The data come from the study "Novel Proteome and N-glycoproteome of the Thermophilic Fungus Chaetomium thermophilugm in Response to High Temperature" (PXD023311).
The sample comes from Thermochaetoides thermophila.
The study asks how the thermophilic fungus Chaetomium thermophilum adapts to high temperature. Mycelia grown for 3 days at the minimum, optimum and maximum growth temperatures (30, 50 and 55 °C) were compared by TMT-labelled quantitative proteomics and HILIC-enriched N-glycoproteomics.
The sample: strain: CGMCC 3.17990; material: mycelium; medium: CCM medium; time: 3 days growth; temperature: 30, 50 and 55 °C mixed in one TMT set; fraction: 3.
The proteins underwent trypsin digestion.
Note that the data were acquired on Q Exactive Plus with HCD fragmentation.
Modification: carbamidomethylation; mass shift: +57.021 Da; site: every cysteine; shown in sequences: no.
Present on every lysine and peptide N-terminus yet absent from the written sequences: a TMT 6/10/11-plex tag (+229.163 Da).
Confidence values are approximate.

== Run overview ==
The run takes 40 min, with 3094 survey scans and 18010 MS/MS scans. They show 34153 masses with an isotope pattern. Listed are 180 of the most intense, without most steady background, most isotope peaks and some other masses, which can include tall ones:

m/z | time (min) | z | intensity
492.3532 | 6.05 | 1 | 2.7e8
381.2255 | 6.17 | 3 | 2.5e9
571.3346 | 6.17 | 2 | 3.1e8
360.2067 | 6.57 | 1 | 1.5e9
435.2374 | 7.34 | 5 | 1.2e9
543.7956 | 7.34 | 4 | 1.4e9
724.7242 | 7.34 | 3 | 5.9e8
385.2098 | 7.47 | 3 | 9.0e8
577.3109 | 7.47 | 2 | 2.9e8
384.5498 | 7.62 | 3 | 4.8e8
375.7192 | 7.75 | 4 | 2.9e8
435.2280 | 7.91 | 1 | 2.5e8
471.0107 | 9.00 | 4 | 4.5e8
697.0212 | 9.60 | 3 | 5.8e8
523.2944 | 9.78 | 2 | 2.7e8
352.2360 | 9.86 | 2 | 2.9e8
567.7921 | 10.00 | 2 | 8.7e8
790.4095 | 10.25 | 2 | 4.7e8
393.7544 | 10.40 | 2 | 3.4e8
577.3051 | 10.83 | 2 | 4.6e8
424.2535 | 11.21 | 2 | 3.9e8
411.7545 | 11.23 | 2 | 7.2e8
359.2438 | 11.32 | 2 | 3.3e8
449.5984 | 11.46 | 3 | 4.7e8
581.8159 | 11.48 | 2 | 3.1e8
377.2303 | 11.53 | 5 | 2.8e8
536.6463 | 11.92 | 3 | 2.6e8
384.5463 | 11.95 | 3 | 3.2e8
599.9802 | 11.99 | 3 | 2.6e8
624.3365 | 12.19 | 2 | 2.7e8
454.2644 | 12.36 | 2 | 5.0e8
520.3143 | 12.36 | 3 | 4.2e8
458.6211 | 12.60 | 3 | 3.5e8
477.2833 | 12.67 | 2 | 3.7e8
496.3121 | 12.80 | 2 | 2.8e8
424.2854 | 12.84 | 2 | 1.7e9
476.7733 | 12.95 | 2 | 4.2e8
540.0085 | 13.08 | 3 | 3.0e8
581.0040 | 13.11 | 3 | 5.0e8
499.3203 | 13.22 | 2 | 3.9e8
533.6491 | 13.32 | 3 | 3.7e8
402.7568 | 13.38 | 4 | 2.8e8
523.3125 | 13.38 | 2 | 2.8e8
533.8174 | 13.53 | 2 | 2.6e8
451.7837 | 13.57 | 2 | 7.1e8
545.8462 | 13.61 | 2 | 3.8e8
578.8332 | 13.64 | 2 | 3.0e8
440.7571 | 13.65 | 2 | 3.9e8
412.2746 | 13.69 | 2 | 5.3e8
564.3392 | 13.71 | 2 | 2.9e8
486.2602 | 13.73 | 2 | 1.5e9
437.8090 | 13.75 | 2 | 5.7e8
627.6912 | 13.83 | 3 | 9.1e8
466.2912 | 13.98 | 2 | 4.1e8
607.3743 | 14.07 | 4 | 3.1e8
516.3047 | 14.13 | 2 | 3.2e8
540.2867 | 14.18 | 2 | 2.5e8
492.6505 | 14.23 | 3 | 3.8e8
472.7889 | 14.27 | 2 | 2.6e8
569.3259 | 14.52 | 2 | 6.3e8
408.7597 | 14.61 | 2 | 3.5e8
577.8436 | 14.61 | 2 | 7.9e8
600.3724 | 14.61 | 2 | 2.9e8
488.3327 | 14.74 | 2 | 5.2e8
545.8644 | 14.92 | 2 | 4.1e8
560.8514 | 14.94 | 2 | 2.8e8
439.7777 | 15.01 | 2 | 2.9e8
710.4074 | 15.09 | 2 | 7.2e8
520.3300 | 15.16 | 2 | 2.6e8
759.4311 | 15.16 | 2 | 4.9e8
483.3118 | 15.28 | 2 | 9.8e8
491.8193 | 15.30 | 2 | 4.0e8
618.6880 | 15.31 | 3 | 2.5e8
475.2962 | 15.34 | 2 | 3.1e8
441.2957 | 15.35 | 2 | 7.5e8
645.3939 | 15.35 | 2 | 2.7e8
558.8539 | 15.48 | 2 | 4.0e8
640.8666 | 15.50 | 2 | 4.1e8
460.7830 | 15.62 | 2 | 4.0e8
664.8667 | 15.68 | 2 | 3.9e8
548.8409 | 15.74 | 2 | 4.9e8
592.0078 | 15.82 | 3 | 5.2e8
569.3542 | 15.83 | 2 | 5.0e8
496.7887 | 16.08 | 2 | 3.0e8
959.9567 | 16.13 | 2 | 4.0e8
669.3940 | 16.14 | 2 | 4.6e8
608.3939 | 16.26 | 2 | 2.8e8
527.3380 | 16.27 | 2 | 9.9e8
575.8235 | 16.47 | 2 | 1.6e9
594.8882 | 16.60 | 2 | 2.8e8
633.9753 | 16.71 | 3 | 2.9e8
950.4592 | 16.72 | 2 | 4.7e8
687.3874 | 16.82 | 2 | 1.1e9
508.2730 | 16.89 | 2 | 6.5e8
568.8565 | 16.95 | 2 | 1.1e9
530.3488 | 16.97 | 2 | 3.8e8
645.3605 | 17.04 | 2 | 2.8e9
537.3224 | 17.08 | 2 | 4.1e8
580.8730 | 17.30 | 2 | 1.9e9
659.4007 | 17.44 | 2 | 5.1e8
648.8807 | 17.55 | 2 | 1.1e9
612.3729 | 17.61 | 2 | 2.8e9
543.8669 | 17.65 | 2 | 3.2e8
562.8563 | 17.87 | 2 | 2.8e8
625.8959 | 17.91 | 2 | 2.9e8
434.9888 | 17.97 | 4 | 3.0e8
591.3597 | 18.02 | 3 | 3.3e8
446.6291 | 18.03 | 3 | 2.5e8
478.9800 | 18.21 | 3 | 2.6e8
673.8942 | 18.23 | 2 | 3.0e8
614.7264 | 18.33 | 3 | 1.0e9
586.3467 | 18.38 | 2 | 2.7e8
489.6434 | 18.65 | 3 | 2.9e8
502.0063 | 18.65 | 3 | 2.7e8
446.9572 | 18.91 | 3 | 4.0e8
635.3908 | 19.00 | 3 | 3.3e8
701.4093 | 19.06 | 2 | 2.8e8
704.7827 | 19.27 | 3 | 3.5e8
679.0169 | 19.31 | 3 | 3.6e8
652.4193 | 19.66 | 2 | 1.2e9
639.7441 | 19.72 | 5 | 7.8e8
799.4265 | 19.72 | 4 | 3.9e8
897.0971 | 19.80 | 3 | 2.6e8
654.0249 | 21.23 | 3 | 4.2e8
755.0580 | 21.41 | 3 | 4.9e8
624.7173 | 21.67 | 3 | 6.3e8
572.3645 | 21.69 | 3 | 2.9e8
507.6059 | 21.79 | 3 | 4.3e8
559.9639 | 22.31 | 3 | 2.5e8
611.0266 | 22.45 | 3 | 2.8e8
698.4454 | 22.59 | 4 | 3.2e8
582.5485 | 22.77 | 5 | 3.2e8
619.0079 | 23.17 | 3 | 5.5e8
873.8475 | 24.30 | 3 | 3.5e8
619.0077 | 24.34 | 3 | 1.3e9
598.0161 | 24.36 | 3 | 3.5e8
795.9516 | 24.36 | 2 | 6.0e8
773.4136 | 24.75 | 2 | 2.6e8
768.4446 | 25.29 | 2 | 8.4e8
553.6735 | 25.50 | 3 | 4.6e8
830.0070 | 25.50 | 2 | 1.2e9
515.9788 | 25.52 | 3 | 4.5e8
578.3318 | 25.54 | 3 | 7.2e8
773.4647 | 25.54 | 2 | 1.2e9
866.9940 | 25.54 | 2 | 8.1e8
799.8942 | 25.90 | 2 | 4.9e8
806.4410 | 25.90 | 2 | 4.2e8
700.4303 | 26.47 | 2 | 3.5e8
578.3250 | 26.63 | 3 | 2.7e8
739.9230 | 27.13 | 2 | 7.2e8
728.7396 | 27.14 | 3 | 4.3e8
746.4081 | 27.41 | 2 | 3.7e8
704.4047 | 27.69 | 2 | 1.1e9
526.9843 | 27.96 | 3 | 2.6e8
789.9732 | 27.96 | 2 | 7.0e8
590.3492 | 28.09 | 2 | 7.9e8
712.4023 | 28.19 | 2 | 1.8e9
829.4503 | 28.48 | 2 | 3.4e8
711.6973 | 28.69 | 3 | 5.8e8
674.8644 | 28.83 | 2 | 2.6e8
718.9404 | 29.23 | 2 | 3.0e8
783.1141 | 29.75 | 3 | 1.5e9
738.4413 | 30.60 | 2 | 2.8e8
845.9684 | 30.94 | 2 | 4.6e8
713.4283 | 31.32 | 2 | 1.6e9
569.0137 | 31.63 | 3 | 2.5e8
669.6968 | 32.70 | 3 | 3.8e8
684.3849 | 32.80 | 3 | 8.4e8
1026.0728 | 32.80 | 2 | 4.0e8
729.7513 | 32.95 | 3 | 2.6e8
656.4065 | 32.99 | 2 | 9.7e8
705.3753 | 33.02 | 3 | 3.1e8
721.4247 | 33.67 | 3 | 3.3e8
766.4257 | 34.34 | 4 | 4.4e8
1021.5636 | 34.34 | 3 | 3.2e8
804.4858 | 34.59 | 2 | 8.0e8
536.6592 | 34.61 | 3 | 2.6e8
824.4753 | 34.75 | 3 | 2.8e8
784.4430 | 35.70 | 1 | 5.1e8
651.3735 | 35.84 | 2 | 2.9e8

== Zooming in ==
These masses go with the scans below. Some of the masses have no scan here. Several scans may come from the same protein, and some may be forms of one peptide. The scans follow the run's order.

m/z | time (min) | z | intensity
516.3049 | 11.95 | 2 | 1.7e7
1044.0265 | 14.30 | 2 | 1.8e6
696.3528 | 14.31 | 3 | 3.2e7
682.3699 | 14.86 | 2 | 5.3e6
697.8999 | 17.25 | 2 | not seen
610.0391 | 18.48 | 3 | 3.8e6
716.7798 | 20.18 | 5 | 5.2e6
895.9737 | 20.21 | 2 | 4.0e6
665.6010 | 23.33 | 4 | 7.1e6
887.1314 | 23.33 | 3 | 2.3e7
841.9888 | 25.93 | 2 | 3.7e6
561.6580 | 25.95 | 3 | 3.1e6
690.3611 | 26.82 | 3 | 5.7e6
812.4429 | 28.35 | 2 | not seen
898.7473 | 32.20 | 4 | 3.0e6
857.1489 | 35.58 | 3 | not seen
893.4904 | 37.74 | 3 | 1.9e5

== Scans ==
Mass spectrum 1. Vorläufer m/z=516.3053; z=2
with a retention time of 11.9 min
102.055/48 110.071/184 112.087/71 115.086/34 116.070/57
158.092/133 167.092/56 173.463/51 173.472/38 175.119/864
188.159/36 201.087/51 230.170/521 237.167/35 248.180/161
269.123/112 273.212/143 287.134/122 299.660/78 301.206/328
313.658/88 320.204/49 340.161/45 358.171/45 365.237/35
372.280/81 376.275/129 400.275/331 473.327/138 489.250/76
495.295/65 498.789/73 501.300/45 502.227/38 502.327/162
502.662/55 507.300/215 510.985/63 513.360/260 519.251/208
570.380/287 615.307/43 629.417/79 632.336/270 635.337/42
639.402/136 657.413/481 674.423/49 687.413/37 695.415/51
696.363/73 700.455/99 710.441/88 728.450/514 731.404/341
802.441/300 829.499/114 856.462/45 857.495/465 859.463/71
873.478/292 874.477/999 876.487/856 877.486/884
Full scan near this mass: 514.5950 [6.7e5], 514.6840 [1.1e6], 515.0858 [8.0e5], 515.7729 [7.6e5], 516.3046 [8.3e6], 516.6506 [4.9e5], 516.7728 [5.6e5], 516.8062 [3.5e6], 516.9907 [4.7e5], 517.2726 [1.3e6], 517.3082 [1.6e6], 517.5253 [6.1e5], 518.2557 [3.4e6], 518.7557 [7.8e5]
Proposed peptide: AVLGSAER
Posterior probability: 0.99
Protein: threonine--tRNA ligase (CTHT_0060580, G0SF27, Chaetomium thermophilum)
Peak labels: 175.119 y1, 230.170 whole tag, 728.450 b6, 657.413 b5, 857.495 b7, 731.404 y7, 400.275 b2, 301.206 b1, 570.380 b4, 632.336 y6, 513.360 b3, 507.300 parent-H2O++, 519.251 y5, 273.212 a1, 639.402 b5-H2O, 158.092 y1-NH3, 287.134 y2-NH3, 829.499 a7, 700.455 a6, 710.441 b6-H2O, 372.280 a2, 629.417 a5, 112.087 immonium R-NH3, 201.087 internal AE, 102.055 immonium E, 358.171 y3-NH3, 615.307 y6-NH3, 502.227 y5-NH3

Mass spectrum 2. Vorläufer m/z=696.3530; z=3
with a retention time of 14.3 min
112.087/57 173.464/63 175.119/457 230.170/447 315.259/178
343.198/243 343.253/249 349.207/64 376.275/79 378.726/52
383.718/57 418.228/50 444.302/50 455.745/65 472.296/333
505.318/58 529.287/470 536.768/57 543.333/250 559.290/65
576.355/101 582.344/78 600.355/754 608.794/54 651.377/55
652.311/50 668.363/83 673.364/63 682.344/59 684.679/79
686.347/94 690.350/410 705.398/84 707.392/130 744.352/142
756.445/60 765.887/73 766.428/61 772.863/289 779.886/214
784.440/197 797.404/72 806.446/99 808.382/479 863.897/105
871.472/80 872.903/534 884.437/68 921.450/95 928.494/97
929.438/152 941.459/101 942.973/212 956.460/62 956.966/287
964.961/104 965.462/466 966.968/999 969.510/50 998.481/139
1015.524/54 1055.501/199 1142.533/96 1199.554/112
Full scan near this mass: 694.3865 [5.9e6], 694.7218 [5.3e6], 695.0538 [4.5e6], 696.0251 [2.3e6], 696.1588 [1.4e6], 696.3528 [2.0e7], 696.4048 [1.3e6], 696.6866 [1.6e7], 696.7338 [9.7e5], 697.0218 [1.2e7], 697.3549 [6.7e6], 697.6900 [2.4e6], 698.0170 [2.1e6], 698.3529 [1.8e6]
Proposed peptide: IEAGPSSGSGGGSERPWAR
Posterior probability: 0.99
Protein: Branchpoint-bridging protein (CTHT_0068240, G0SH06, Chaetomium thermophilum)
Peak labels: 600.355 b4, 872.903 y18++, 808.382 y17++, 529.287 y4, 175.119 y1, 230.170 whole tag, 690.350 parent-H2O+++, 472.296 b2, 772.863 y16++, 956.966 b18++, 543.333 b3, 343.253 b1, 343.198 y5++, 779.886 b15++, 1055.501 y10-NH3, 784.440 b6, 315.259 a1, 744.352 y15++, 998.481 y9-NH3, 1199.554 y12-NH3, 863.897 y18-H2O++, 941.459 y8-NH3, 928.494 b8, 1142.533 y11-NH3, 921.450 b17++, 668.363 y5-NH3, 871.472 b7, 582.344 b4-H2O, 797.404 y6-NH3, 884.437 y7-NH3, 766.428 b6-H2O, 756.445 a6, 536.768 y10++, 112.087 immonium R-NH3, 608.794 y12++, 1015.524 b9, 444.302 a2, 652.311 y13++

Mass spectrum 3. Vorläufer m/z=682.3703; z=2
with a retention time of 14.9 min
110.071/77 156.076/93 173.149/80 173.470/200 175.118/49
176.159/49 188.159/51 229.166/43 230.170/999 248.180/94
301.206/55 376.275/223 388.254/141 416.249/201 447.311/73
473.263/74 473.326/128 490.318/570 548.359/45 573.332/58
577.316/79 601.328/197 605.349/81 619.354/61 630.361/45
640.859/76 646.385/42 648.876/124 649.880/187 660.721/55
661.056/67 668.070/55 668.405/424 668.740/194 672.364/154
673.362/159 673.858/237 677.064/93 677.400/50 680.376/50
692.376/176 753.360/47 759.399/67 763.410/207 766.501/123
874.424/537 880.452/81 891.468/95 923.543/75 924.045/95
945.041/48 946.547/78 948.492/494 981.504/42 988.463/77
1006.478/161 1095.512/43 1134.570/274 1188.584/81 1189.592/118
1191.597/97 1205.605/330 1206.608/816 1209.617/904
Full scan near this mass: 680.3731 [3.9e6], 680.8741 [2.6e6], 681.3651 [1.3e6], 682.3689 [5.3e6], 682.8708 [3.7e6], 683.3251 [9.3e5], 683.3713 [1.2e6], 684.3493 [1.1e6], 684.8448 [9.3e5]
Proposed peptide: WGQASDNK
Posterior probability: 0.99
Protein: Branchpoint-bridging protein (CTHT_0068240, G0SH06, Chaetomium thermophilum)
Peak labels: 230.170 whole tag, 490.318 y2, 874.424 b6, 948.492 y7, 673.858 parent-NH3++, 376.275 y1, 763.410 y5, 416.249 b1, 601.328 b3, 692.376 y4, 673.362 parent-H2O++, 672.364 b4, 388.254 a1, 891.468 y6, 605.349 y3, 988.463 b7, 759.399 b5, 573.332 a3

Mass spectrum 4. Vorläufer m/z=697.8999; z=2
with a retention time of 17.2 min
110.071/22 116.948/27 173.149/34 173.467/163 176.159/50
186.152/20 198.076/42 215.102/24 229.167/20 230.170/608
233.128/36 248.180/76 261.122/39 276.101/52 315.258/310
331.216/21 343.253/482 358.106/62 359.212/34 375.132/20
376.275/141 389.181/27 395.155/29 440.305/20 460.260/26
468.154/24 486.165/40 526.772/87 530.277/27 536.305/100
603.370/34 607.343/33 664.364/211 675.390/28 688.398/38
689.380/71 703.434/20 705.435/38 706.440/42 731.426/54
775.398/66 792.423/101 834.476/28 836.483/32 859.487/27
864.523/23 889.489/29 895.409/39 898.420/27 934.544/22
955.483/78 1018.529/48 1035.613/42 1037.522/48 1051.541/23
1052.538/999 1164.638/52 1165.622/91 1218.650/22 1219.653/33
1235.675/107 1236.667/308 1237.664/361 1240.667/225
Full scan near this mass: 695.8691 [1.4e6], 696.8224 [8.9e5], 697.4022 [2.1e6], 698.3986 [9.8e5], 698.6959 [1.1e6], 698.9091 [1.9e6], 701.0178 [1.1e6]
Proposed peptide: LPYQGACK
Posterior probability: 0.90
Protein: L-amino-acid oxidase-like protein (CTHT_0020840, G0S3F6, Chaetomium thermophilum)
Peak labels: 1052.538 y7, 230.170 whole tag, 343.253 b1, 315.258 a1, 664.364 y4, 376.275 y1, 792.423 y5, 536.305 y2, 526.772 y7++, 955.483 y6, 689.380 parent-NH3++, 775.398 y5-NH3, 731.426 b4, 261.122 internal PY, 233.128 internal PY-CO, 603.370 b3, 607.343 y3, 859.487 b6, 389.181 internal PYQ, 440.305 b2, 703.434 a4

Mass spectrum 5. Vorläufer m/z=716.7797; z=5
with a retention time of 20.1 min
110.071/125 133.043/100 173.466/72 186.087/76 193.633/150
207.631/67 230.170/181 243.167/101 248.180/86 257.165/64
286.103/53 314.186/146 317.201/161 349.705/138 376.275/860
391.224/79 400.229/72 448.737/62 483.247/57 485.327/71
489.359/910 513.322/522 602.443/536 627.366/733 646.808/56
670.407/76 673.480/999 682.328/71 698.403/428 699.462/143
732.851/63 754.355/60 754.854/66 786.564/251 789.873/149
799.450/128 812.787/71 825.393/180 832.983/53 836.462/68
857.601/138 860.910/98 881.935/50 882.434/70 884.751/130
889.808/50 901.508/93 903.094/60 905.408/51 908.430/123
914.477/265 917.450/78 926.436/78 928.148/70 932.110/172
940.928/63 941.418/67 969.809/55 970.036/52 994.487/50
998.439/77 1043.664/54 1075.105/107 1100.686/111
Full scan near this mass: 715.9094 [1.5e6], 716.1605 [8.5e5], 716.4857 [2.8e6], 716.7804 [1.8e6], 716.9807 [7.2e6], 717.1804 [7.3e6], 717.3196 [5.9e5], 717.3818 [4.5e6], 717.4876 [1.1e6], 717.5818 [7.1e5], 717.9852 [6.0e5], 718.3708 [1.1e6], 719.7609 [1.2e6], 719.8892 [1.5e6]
Proposed peptide: SPVNATDCAGQTPLHHAVAEGHGDAAIALLK
Posterior probability: 0.99
Protein: Putative proteasome regulatory protein (CTHT_0008900, G0S065, Chaetomium thermophilum)
Peak labels: 673.480 y4, 489.359 y2, 376.275 y1, 627.366 b4, 602.443 y3, 513.322 b3, 698.403 b5, 914.477 b7, 786.564 y5, 230.170 whole tag, 932.110 b26+++, 317.201 b1, 857.601 y6, 884.751 b24+++, 799.450 b6, 110.071 immonium H, 908.430 b25+++, 1100.686 y9, 1075.105 y19++, 133.043 immonium C(cam), 901.508 y16++, 670.407 a5, 186.087 internal NA, 485.327 a3, 969.809 b27+++, 1043.664 y8, 832.983 y15++, 970.036 y17++

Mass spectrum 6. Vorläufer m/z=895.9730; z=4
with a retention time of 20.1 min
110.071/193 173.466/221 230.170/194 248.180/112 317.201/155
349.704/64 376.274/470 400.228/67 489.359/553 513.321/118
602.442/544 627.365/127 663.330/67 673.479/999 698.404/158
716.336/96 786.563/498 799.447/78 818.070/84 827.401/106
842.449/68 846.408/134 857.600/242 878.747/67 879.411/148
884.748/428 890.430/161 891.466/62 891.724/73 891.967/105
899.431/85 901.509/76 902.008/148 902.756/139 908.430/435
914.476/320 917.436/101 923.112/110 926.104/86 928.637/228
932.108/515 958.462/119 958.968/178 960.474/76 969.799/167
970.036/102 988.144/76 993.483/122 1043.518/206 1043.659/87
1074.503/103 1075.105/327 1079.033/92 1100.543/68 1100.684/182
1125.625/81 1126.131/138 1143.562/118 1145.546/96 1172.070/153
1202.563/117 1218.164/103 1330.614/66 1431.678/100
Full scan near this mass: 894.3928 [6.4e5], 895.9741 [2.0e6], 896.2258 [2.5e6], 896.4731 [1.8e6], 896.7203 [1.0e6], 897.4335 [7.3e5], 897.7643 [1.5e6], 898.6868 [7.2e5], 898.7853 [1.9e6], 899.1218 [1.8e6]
Proposed peptide: SPVNATDCAGQTPLHHAVAEGHGDAAIALLK via the M+1 peak
Posterior probability: 0.99
Protein: Putative proteasome regulatory protein (CTHT_0008900, G0S065, Chaetomium thermophilum)
Peak labels: 673.479 y4, 489.359 y2, 602.442 y3, 932.108 b26+++, 786.563 y5, 376.274 y1, 908.430 b25+++, 884.748 b24+++, 1075.105 y19++, 914.476 b7, 857.600 y6, 928.637 y7, 1043.518 b18++, 230.170 whole tag, 110.071 immonium H, 1100.684 y9, 958.968 b16++ isotope, 969.799 b27+++, 698.404 b5, 317.201 b1, 1172.070 b21++, 902.008 y16++ isotope, 1126.131 y20++ isotope, 846.408 b23+++, 627.365 b4, 993.483 b28+++, 958.462 b16++, 513.321 b3, 1143.562 b20++, 1202.563 b10, 827.401 b22+++, 1218.164 y22++, 1074.503 b8, 970.036 y17++, 1431.678 b12, 1145.546 b9, 1079.033 b19++, 1043.659 y8, 1125.625 y20++, 799.447 b6, 901.509 y16++, 891.724 parent-NH3++++ isotope, 1330.614 b11, 891.466 parent-NH3++++

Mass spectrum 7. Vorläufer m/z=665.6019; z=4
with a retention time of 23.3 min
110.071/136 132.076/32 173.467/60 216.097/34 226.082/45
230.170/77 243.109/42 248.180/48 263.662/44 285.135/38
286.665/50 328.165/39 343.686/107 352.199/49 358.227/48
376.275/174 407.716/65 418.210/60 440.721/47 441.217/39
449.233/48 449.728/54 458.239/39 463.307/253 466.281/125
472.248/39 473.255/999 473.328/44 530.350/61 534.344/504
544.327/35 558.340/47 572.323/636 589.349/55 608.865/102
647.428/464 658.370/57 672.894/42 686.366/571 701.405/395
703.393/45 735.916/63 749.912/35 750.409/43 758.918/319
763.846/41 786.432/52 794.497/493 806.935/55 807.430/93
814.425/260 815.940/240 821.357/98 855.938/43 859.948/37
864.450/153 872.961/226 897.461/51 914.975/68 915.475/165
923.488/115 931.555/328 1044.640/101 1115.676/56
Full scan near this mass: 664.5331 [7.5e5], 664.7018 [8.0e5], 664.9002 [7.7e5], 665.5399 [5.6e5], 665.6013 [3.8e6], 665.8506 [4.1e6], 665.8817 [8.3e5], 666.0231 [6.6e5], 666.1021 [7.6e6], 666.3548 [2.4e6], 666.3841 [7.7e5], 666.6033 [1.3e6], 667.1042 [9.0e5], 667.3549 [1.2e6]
Proposed peptide: GADVNQTNNN(+0.98)GQTALHFIASK
Posterior probability: 0.98
Protein: Putative proteasome regulatory protein (CTHT_0008900, G0S065, Chaetomium thermophilum)
Peak labels: 473.255 b3, 572.323 b4, 686.366 b5, 534.344 y3, 794.497 y5, 647.428 y4, 701.405 y11++, 931.555 y6, 758.918 y12++, 814.425 b6, 463.307 y2, 815.940 y13++, 872.961 y14++, 376.275 y1, 915.475 b7, 864.450 y14-NH3++, 110.071 immonium H, 466.281 y6++, 923.488 y15++, 608.865 y9++, 1044.640 y7, 807.430 y13-NH3++, 230.170 whole tag, 914.975 y15-NH3++, 658.370 a5, 1115.676 y8, 806.935 y13-H2O++, 786.432 a6, 897.461 b7-H2O, 358.227 b2, 558.340 y8++, 750.409 y12-NH3++, 243.109 internal NQ, 672.894 y10++, 285.135 internal HF, 544.327 a4, 749.912 y12-H2O++, 216.097 internal TN

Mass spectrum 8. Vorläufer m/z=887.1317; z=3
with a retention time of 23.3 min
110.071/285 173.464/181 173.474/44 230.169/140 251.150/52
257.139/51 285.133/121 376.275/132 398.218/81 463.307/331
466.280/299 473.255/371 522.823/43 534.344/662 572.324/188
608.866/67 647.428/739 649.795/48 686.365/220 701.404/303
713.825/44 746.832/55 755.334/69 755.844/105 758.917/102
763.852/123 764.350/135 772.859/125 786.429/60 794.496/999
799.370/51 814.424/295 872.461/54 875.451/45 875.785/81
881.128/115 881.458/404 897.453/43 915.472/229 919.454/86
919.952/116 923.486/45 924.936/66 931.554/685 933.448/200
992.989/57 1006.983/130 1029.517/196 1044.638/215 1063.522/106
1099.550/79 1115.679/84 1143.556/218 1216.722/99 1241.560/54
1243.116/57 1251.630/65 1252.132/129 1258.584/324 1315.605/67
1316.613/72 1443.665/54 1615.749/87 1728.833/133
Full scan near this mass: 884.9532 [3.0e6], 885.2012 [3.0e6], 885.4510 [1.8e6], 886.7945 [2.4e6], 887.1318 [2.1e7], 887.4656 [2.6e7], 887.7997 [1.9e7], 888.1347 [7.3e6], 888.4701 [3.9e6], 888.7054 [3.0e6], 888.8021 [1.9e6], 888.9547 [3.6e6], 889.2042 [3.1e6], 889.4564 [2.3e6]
Same neutral mass as scan 7, in a different charge state and at about the same time. Recurring here: scan 7's y6, y6++, y7, y8, y9++, y11++, y12++ and y15++.
Proposed peptide: GADVNQTNNN(+0.98)GQTALHFIASK
Posterior probability: 0.99
Protein: Putative proteasome regulatory protein (CTHT_0008900, G0S065, Chaetomium thermophilum)
Peak labels: 794.496 y5, 647.428 y4, 931.554 y6, 534.344 y3, 881.458 parent-NH3+++, 473.255 b3, 463.307 y2, 1258.584 b10, 701.404 y11++, 466.280 y6++, 814.424 b6, 110.071 immonium H, 915.472 b7, 686.365 b5, 1143.556 b9, 1044.638 y7, 933.448 b16++, 1029.517 b8, 572.324 b4, 230.169 whole tag, 1728.833 b15, 376.275 y1, 1006.983 b17++, 285.133 internal HF, 881.128 parent-H2O+++, 1063.522 b18++, 758.917 y12++, 1216.722 y9, 1615.749 b14, 1115.679 y8, 398.218 internal LHF, 1316.613 b11 isotope, 608.866 y9++, 1315.605 b11, 924.936 b16-NH3++, 786.429 a6, 1241.560 b10-NH3, 1443.665 b12, 251.150 internal LH, 257.139 internal HF-CO, 923.486 y15++, 522.823 y7++, 897.453 b7-H2O

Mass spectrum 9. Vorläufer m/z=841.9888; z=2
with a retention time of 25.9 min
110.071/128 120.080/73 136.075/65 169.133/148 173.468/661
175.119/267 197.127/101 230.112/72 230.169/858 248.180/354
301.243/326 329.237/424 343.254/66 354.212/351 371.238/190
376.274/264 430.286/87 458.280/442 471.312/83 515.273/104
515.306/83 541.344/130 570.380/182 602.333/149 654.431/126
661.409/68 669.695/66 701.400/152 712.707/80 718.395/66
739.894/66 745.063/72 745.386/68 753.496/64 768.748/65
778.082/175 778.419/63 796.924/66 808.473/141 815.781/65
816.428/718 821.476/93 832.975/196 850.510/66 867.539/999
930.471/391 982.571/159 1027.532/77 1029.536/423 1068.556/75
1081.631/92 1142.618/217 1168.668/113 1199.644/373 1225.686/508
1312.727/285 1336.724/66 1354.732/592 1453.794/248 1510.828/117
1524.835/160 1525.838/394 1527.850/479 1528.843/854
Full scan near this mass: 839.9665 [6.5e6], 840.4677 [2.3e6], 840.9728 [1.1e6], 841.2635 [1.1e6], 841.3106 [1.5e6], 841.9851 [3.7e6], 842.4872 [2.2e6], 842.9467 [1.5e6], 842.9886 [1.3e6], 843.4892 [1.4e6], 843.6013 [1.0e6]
Proposed peptide: VEGSVDNVIGLPVR
Posterior probability: 0.90
Protein: threonine--tRNA ligase (CTHT_0060580, G0SF27, Chaetomium thermophilum)
Peak labels: 867.539 y8, 230.169 whole tag, 816.428 b6, 1354.732 y13, 1225.686 y12, 458.280 b2, 329.237 b1, 1029.536 b8, 930.471 b7, 1199.644 b10, 354.212 y3-NH3, 301.243 a1, 1312.727 b11, 175.119 y1, 1142.618 b9, 832.975 parent-H2O++, 371.238 y3, 982.571 y9, 701.400 b5, 602.333 b4, 169.133 internal PV-CO, 541.344 y5, 654.431 y6, 1168.668 y11, 197.127 internal PV, 1081.631 y10, 430.286 a2, 515.306 b3, 1336.724 y13-H2O, 850.510 y8-NH3, 753.496 y7

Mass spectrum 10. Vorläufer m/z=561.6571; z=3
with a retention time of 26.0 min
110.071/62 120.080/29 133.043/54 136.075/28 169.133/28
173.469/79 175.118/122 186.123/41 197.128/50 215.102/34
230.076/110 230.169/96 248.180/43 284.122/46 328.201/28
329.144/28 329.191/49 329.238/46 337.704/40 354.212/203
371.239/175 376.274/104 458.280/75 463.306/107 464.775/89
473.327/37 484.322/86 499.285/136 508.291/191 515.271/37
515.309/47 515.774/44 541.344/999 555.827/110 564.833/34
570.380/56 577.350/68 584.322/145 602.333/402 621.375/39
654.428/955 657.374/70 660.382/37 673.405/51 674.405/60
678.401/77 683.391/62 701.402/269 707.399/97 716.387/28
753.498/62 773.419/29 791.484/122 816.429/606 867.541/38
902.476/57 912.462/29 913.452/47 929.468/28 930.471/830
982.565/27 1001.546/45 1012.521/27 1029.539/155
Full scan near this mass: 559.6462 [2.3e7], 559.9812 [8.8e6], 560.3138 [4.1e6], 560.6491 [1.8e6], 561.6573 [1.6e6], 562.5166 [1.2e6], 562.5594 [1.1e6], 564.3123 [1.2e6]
Same neutral mass as scan 9, in a different charge state and at about the same time. The peaks in common include scan 9's b8, y1, y3, y5, y6, y7, y8 and y9.
Proposed peptide: VEGSVDNVIGLPVR
Posterior probability: 0.99
Protein: threonine--tRNA ligase (CTHT_0060580, G0SF27, Chaetomium thermophilum)
Peak labels: 541.344 y5, 654.428 y6, 930.471 b7, 816.429 b6, 602.333 b4, 701.402 b5, 354.212 y3-NH3, 371.239 y3, 1029.539 b8, 584.322 b4-H2O, 175.118 y1, 230.076 internal DN, 230.169 whole tag, 484.322 y4, 458.280 b2, 683.391 b5-H2O, 753.498 y7, 902.476 a7, 673.405 a5, 197.128 internal PV, 913.452 b7-NH3, 329.238 b1, 1001.546 a8, 186.123 y3++, 867.541 y8, 215.102 internal VD, 912.462 b7-H2O, 329.144 internal VDN, 169.133 internal PV-CO, 982.565 y9, 1012.521 b8-NH3

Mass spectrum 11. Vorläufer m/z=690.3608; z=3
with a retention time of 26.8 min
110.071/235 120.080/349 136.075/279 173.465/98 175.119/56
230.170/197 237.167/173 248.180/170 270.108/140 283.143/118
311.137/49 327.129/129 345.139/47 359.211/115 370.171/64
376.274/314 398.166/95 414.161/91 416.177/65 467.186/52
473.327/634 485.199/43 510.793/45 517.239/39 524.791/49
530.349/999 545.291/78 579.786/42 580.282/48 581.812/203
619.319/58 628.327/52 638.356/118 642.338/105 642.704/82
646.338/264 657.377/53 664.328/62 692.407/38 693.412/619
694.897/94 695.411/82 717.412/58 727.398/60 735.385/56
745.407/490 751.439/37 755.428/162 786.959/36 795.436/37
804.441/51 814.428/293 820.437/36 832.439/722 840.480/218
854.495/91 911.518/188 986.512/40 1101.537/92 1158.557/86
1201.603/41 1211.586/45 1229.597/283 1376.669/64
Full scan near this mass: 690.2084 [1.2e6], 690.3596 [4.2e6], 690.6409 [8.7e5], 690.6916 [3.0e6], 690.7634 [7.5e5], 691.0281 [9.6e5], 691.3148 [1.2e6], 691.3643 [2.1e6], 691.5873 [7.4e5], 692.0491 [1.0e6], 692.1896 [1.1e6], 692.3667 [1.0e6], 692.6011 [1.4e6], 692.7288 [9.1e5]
Proposed peptide: EWTVSPGDGAFYGPK
Posterior probability: 0.99
Protein: threonine--tRNA ligase (CTHT_0060580, G0SF27, Chaetomium thermophilum)
Peak labels: 530.349 y3, 832.439 b5, 473.327 y2, 693.412 y4, 745.407 b4, 120.080 immonium F, 376.274 y1, 814.428 b5-H2O, 1229.597 b10, 136.075 immonium Y, 646.338 b3, 840.480 y5, 230.170 whole tag, 911.518 y6, 237.167 y2++, 270.108 internal PGD, 327.129 internal PGDG, 283.143 internal FY-CO, 359.211 b1, 398.166 internal PGDGA, 1101.537 b8, 1158.557 b9, 545.291 b2, 1376.669 b11, 727.398 b4-H2O, 619.319 y10++, 717.412 a4, 628.327 b3-H2O, 804.441 a5, 311.137 internal FY, 1211.586 b10-H2O, 1201.603 a10, 986.512 b7

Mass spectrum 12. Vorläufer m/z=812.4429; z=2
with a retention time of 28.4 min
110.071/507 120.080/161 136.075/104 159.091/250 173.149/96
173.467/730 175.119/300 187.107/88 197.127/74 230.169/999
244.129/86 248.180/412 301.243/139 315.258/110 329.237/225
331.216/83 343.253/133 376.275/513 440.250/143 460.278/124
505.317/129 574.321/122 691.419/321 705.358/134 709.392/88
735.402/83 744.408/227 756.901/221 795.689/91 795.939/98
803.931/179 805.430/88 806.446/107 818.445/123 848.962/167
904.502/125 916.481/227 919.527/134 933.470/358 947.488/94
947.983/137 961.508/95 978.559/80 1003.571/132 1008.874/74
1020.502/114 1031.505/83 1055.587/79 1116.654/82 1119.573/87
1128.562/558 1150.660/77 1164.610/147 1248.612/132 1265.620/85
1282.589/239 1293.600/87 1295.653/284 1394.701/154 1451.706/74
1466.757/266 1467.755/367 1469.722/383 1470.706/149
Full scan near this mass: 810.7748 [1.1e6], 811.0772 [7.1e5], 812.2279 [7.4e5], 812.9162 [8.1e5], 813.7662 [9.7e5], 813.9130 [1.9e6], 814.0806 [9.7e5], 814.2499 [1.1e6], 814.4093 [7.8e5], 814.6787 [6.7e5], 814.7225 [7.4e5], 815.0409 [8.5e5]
Proposed peptide: VMNMIDSVEK
Posterior probability: 0.99
Protein: Structural maintenance of chromosomes protein (CTHT_0033000, G0S5H7, Chaetomium thermophilum)
Peak labels: 230.169 whole tag, 376.275 y1, 933.470 b6, 691.419 y4, 1295.653 y9, 329.237 b1, 803.931 parent-NH3++, 1164.610 y8, 301.243 a1, 919.527 y6, 705.358 b4, 1248.612 b9, 505.317 y2, 460.278 b2, 818.445 b5, 574.321 b3, 1020.502 b7, 806.446 y5, 1119.573 b8

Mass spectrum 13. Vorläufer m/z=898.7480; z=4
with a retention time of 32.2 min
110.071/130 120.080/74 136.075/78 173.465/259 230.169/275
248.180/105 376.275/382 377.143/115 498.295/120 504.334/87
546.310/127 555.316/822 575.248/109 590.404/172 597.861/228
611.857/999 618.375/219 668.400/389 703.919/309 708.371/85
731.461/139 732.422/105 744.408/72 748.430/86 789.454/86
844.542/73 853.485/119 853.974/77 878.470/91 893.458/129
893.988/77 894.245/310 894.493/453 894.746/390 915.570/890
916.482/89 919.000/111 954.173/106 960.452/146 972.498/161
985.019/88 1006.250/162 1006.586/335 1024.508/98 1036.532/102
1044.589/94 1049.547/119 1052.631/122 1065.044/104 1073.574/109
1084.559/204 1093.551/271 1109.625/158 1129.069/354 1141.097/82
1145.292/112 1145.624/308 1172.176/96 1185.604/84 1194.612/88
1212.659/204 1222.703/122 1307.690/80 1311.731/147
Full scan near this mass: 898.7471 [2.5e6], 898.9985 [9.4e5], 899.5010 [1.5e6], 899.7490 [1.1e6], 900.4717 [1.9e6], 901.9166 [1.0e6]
Proposed peptide: DDDGRLPIHWAISFNRPEVVSLLINQK via the M+1 peak
Posterior probability: 0.75
Other candidates: DDDGRLPIHWAISFN(+0.98)RPEVVSLLINQK, probability 0.10
Either deamidation, or the instrument picked a heavier isotope.
Protein: Putative proteasome regulatory protein (CTHT_0008900, G0S065, Chaetomium thermophilum)
Peak labels (best match): 894.493 parent-NH3++++ isotope, 894.746 parent-NH3++++ 2nd isotope, 376.275 y1, 1006.586 y24+++ isotope, 894.245 parent-NH3++++, 230.169 whole tag, 618.375 y3, 1006.250 y24+++, 731.461 y4, 110.071 immonium H, 575.248 b3, 954.173 b23+++, 1172.176 y18++, 1044.589 y25+++, 916.482 b22+++, 504.334 y2, 708.371 b16+++, 893.988 parent-H2O++++, 120.080 immonium F, 844.542 y5

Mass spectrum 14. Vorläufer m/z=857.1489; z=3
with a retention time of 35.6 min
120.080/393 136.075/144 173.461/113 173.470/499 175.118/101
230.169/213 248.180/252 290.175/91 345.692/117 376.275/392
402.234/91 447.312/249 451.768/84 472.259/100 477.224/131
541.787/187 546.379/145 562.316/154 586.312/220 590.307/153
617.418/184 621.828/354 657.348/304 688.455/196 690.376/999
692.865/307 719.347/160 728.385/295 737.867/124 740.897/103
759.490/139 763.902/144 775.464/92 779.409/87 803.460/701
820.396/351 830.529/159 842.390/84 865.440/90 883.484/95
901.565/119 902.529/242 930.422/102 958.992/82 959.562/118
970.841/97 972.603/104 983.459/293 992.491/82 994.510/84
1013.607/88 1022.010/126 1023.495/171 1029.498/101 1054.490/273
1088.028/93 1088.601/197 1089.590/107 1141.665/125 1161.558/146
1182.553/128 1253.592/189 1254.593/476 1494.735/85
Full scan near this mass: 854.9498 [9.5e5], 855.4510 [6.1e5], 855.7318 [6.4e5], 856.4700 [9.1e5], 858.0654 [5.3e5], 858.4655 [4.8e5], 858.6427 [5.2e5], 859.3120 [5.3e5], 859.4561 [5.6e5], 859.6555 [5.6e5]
Proposed peptide: AEALAQ(+0.98)GASAAAAAAAAAAAAAAVAK
Posterior probability: 0.75
Other candidates: other, probability 0.25
Protein: C2H2-type domain-containing protein (CTHT_0041460, G0SA95, Chaetomium thermophilum), if the peptide is right
Peak labels: 376.275 y1, 447.312 y2, 230.169 whole tag, 688.455 y5, 617.418 y4, 830.529 y7, 546.379 y3, 759.490 y6, 901.565 y8, 972.603 y9

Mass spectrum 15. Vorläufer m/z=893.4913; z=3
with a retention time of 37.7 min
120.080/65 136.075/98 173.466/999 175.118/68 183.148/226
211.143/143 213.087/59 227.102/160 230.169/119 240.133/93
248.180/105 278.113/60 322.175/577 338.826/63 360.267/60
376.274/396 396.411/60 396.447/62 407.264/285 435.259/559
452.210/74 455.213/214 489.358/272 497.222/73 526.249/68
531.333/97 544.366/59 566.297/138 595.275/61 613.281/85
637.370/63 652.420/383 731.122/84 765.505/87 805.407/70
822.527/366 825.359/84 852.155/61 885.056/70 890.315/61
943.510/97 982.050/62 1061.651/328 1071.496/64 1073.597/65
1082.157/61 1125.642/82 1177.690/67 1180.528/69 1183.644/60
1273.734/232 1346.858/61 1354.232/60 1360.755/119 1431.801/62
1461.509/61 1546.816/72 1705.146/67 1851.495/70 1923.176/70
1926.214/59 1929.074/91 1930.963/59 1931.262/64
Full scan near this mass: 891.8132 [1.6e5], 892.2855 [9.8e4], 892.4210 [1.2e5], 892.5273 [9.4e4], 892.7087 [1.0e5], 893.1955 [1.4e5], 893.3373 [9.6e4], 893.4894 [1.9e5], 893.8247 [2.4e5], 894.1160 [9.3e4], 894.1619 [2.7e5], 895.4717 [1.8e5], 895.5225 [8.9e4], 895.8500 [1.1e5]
Proposed peptide: unassigned

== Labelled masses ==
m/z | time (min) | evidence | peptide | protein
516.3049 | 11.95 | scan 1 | AVLGSAER | threonine--tRNA ligase (G0SF27)
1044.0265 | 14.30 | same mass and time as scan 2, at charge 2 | IEAGPSSGSGGGSERPWAR | Branchpoint-bridging protein (G0SH06)
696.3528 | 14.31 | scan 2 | IEAGPSSGSGGGSERPWAR | Branchpoint-bridging protein (G0SH06)
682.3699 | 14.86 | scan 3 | WGQASDNK | Branchpoint-bridging protein (G0SH06)
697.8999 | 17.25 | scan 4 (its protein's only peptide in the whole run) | LPYQGACK | L-amino-acid oxidase-like protein (G0S3F6) (rests on one peptide)
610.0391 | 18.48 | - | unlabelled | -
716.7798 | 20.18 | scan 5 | SPVNATDCAGQTPLHHAVAEGHGDAAIALLK | Putative proteasome regulatory protein (G0S065)
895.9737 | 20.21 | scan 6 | SPVNATDCAGQTPLHHAVAEGHGDAAIALLK via the M+1 peak | Putative proteasome regulatory protein (G0S065)
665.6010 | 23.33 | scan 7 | GADVNQTNNN(+0.98)GQTALHFIASK | Putative proteasome regulatory protein (G0S065)
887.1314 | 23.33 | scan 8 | GADVNQTNNN(+0.98)GQTALHFIASK | Putative proteasome regulatory protein (G0S065)
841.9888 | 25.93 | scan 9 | VEGSVDNVIGLPVR | threonine--tRNA ligase (G0SF27)
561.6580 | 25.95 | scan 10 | VEGSVDNVIGLPVR | threonine--tRNA ligase (G0SF27)
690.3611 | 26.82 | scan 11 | EWTVSPGDGAFYGPK | threonine--tRNA ligase (G0SF27)
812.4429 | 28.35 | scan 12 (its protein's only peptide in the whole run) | VMNMIDSVEK | Structural maintenance of chromosomes protein (G0S5H7) (rests on one peptide)
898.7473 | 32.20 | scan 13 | DDDGRLPIHWAISFNRPEVVSLLINQK via the M+1 peak (uncertain) | Putative proteasome regulatory protein (G0S065)
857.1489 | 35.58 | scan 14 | AEALAQ(+0.98)GASAAAAAAAAAAAAAAVAK (uncertain) | C2H2-type domain-containing protein (G0SA95), if the peptide is right
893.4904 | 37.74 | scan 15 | unlabelled | -

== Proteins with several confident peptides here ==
- Scans 1, 9, 10 and 11: 3 peptides of threonine--tRNA ligase (CTHT_0060580, G0SF27, Chaetomium thermophilum). These scans cover residues 301-315, 381-388 and 762-775 of its 798 residues.
- Scans 2 and 3: 2 peptides of Branchpoint-bridging protein (CTHT_0068240, G0SH06, Chaetomium thermophilum). These scans cover residues 70-77 and 390-408 of its 591 residues.
- Scans 5, 6, 7, 8 and 13: 3 peptides of Putative proteasome regulatory protein (CTHT_0008900, G0S065, Chaetomium thermophilum). These scans cover residues 38-64, 99-119 and 169-199 of its 238 residues.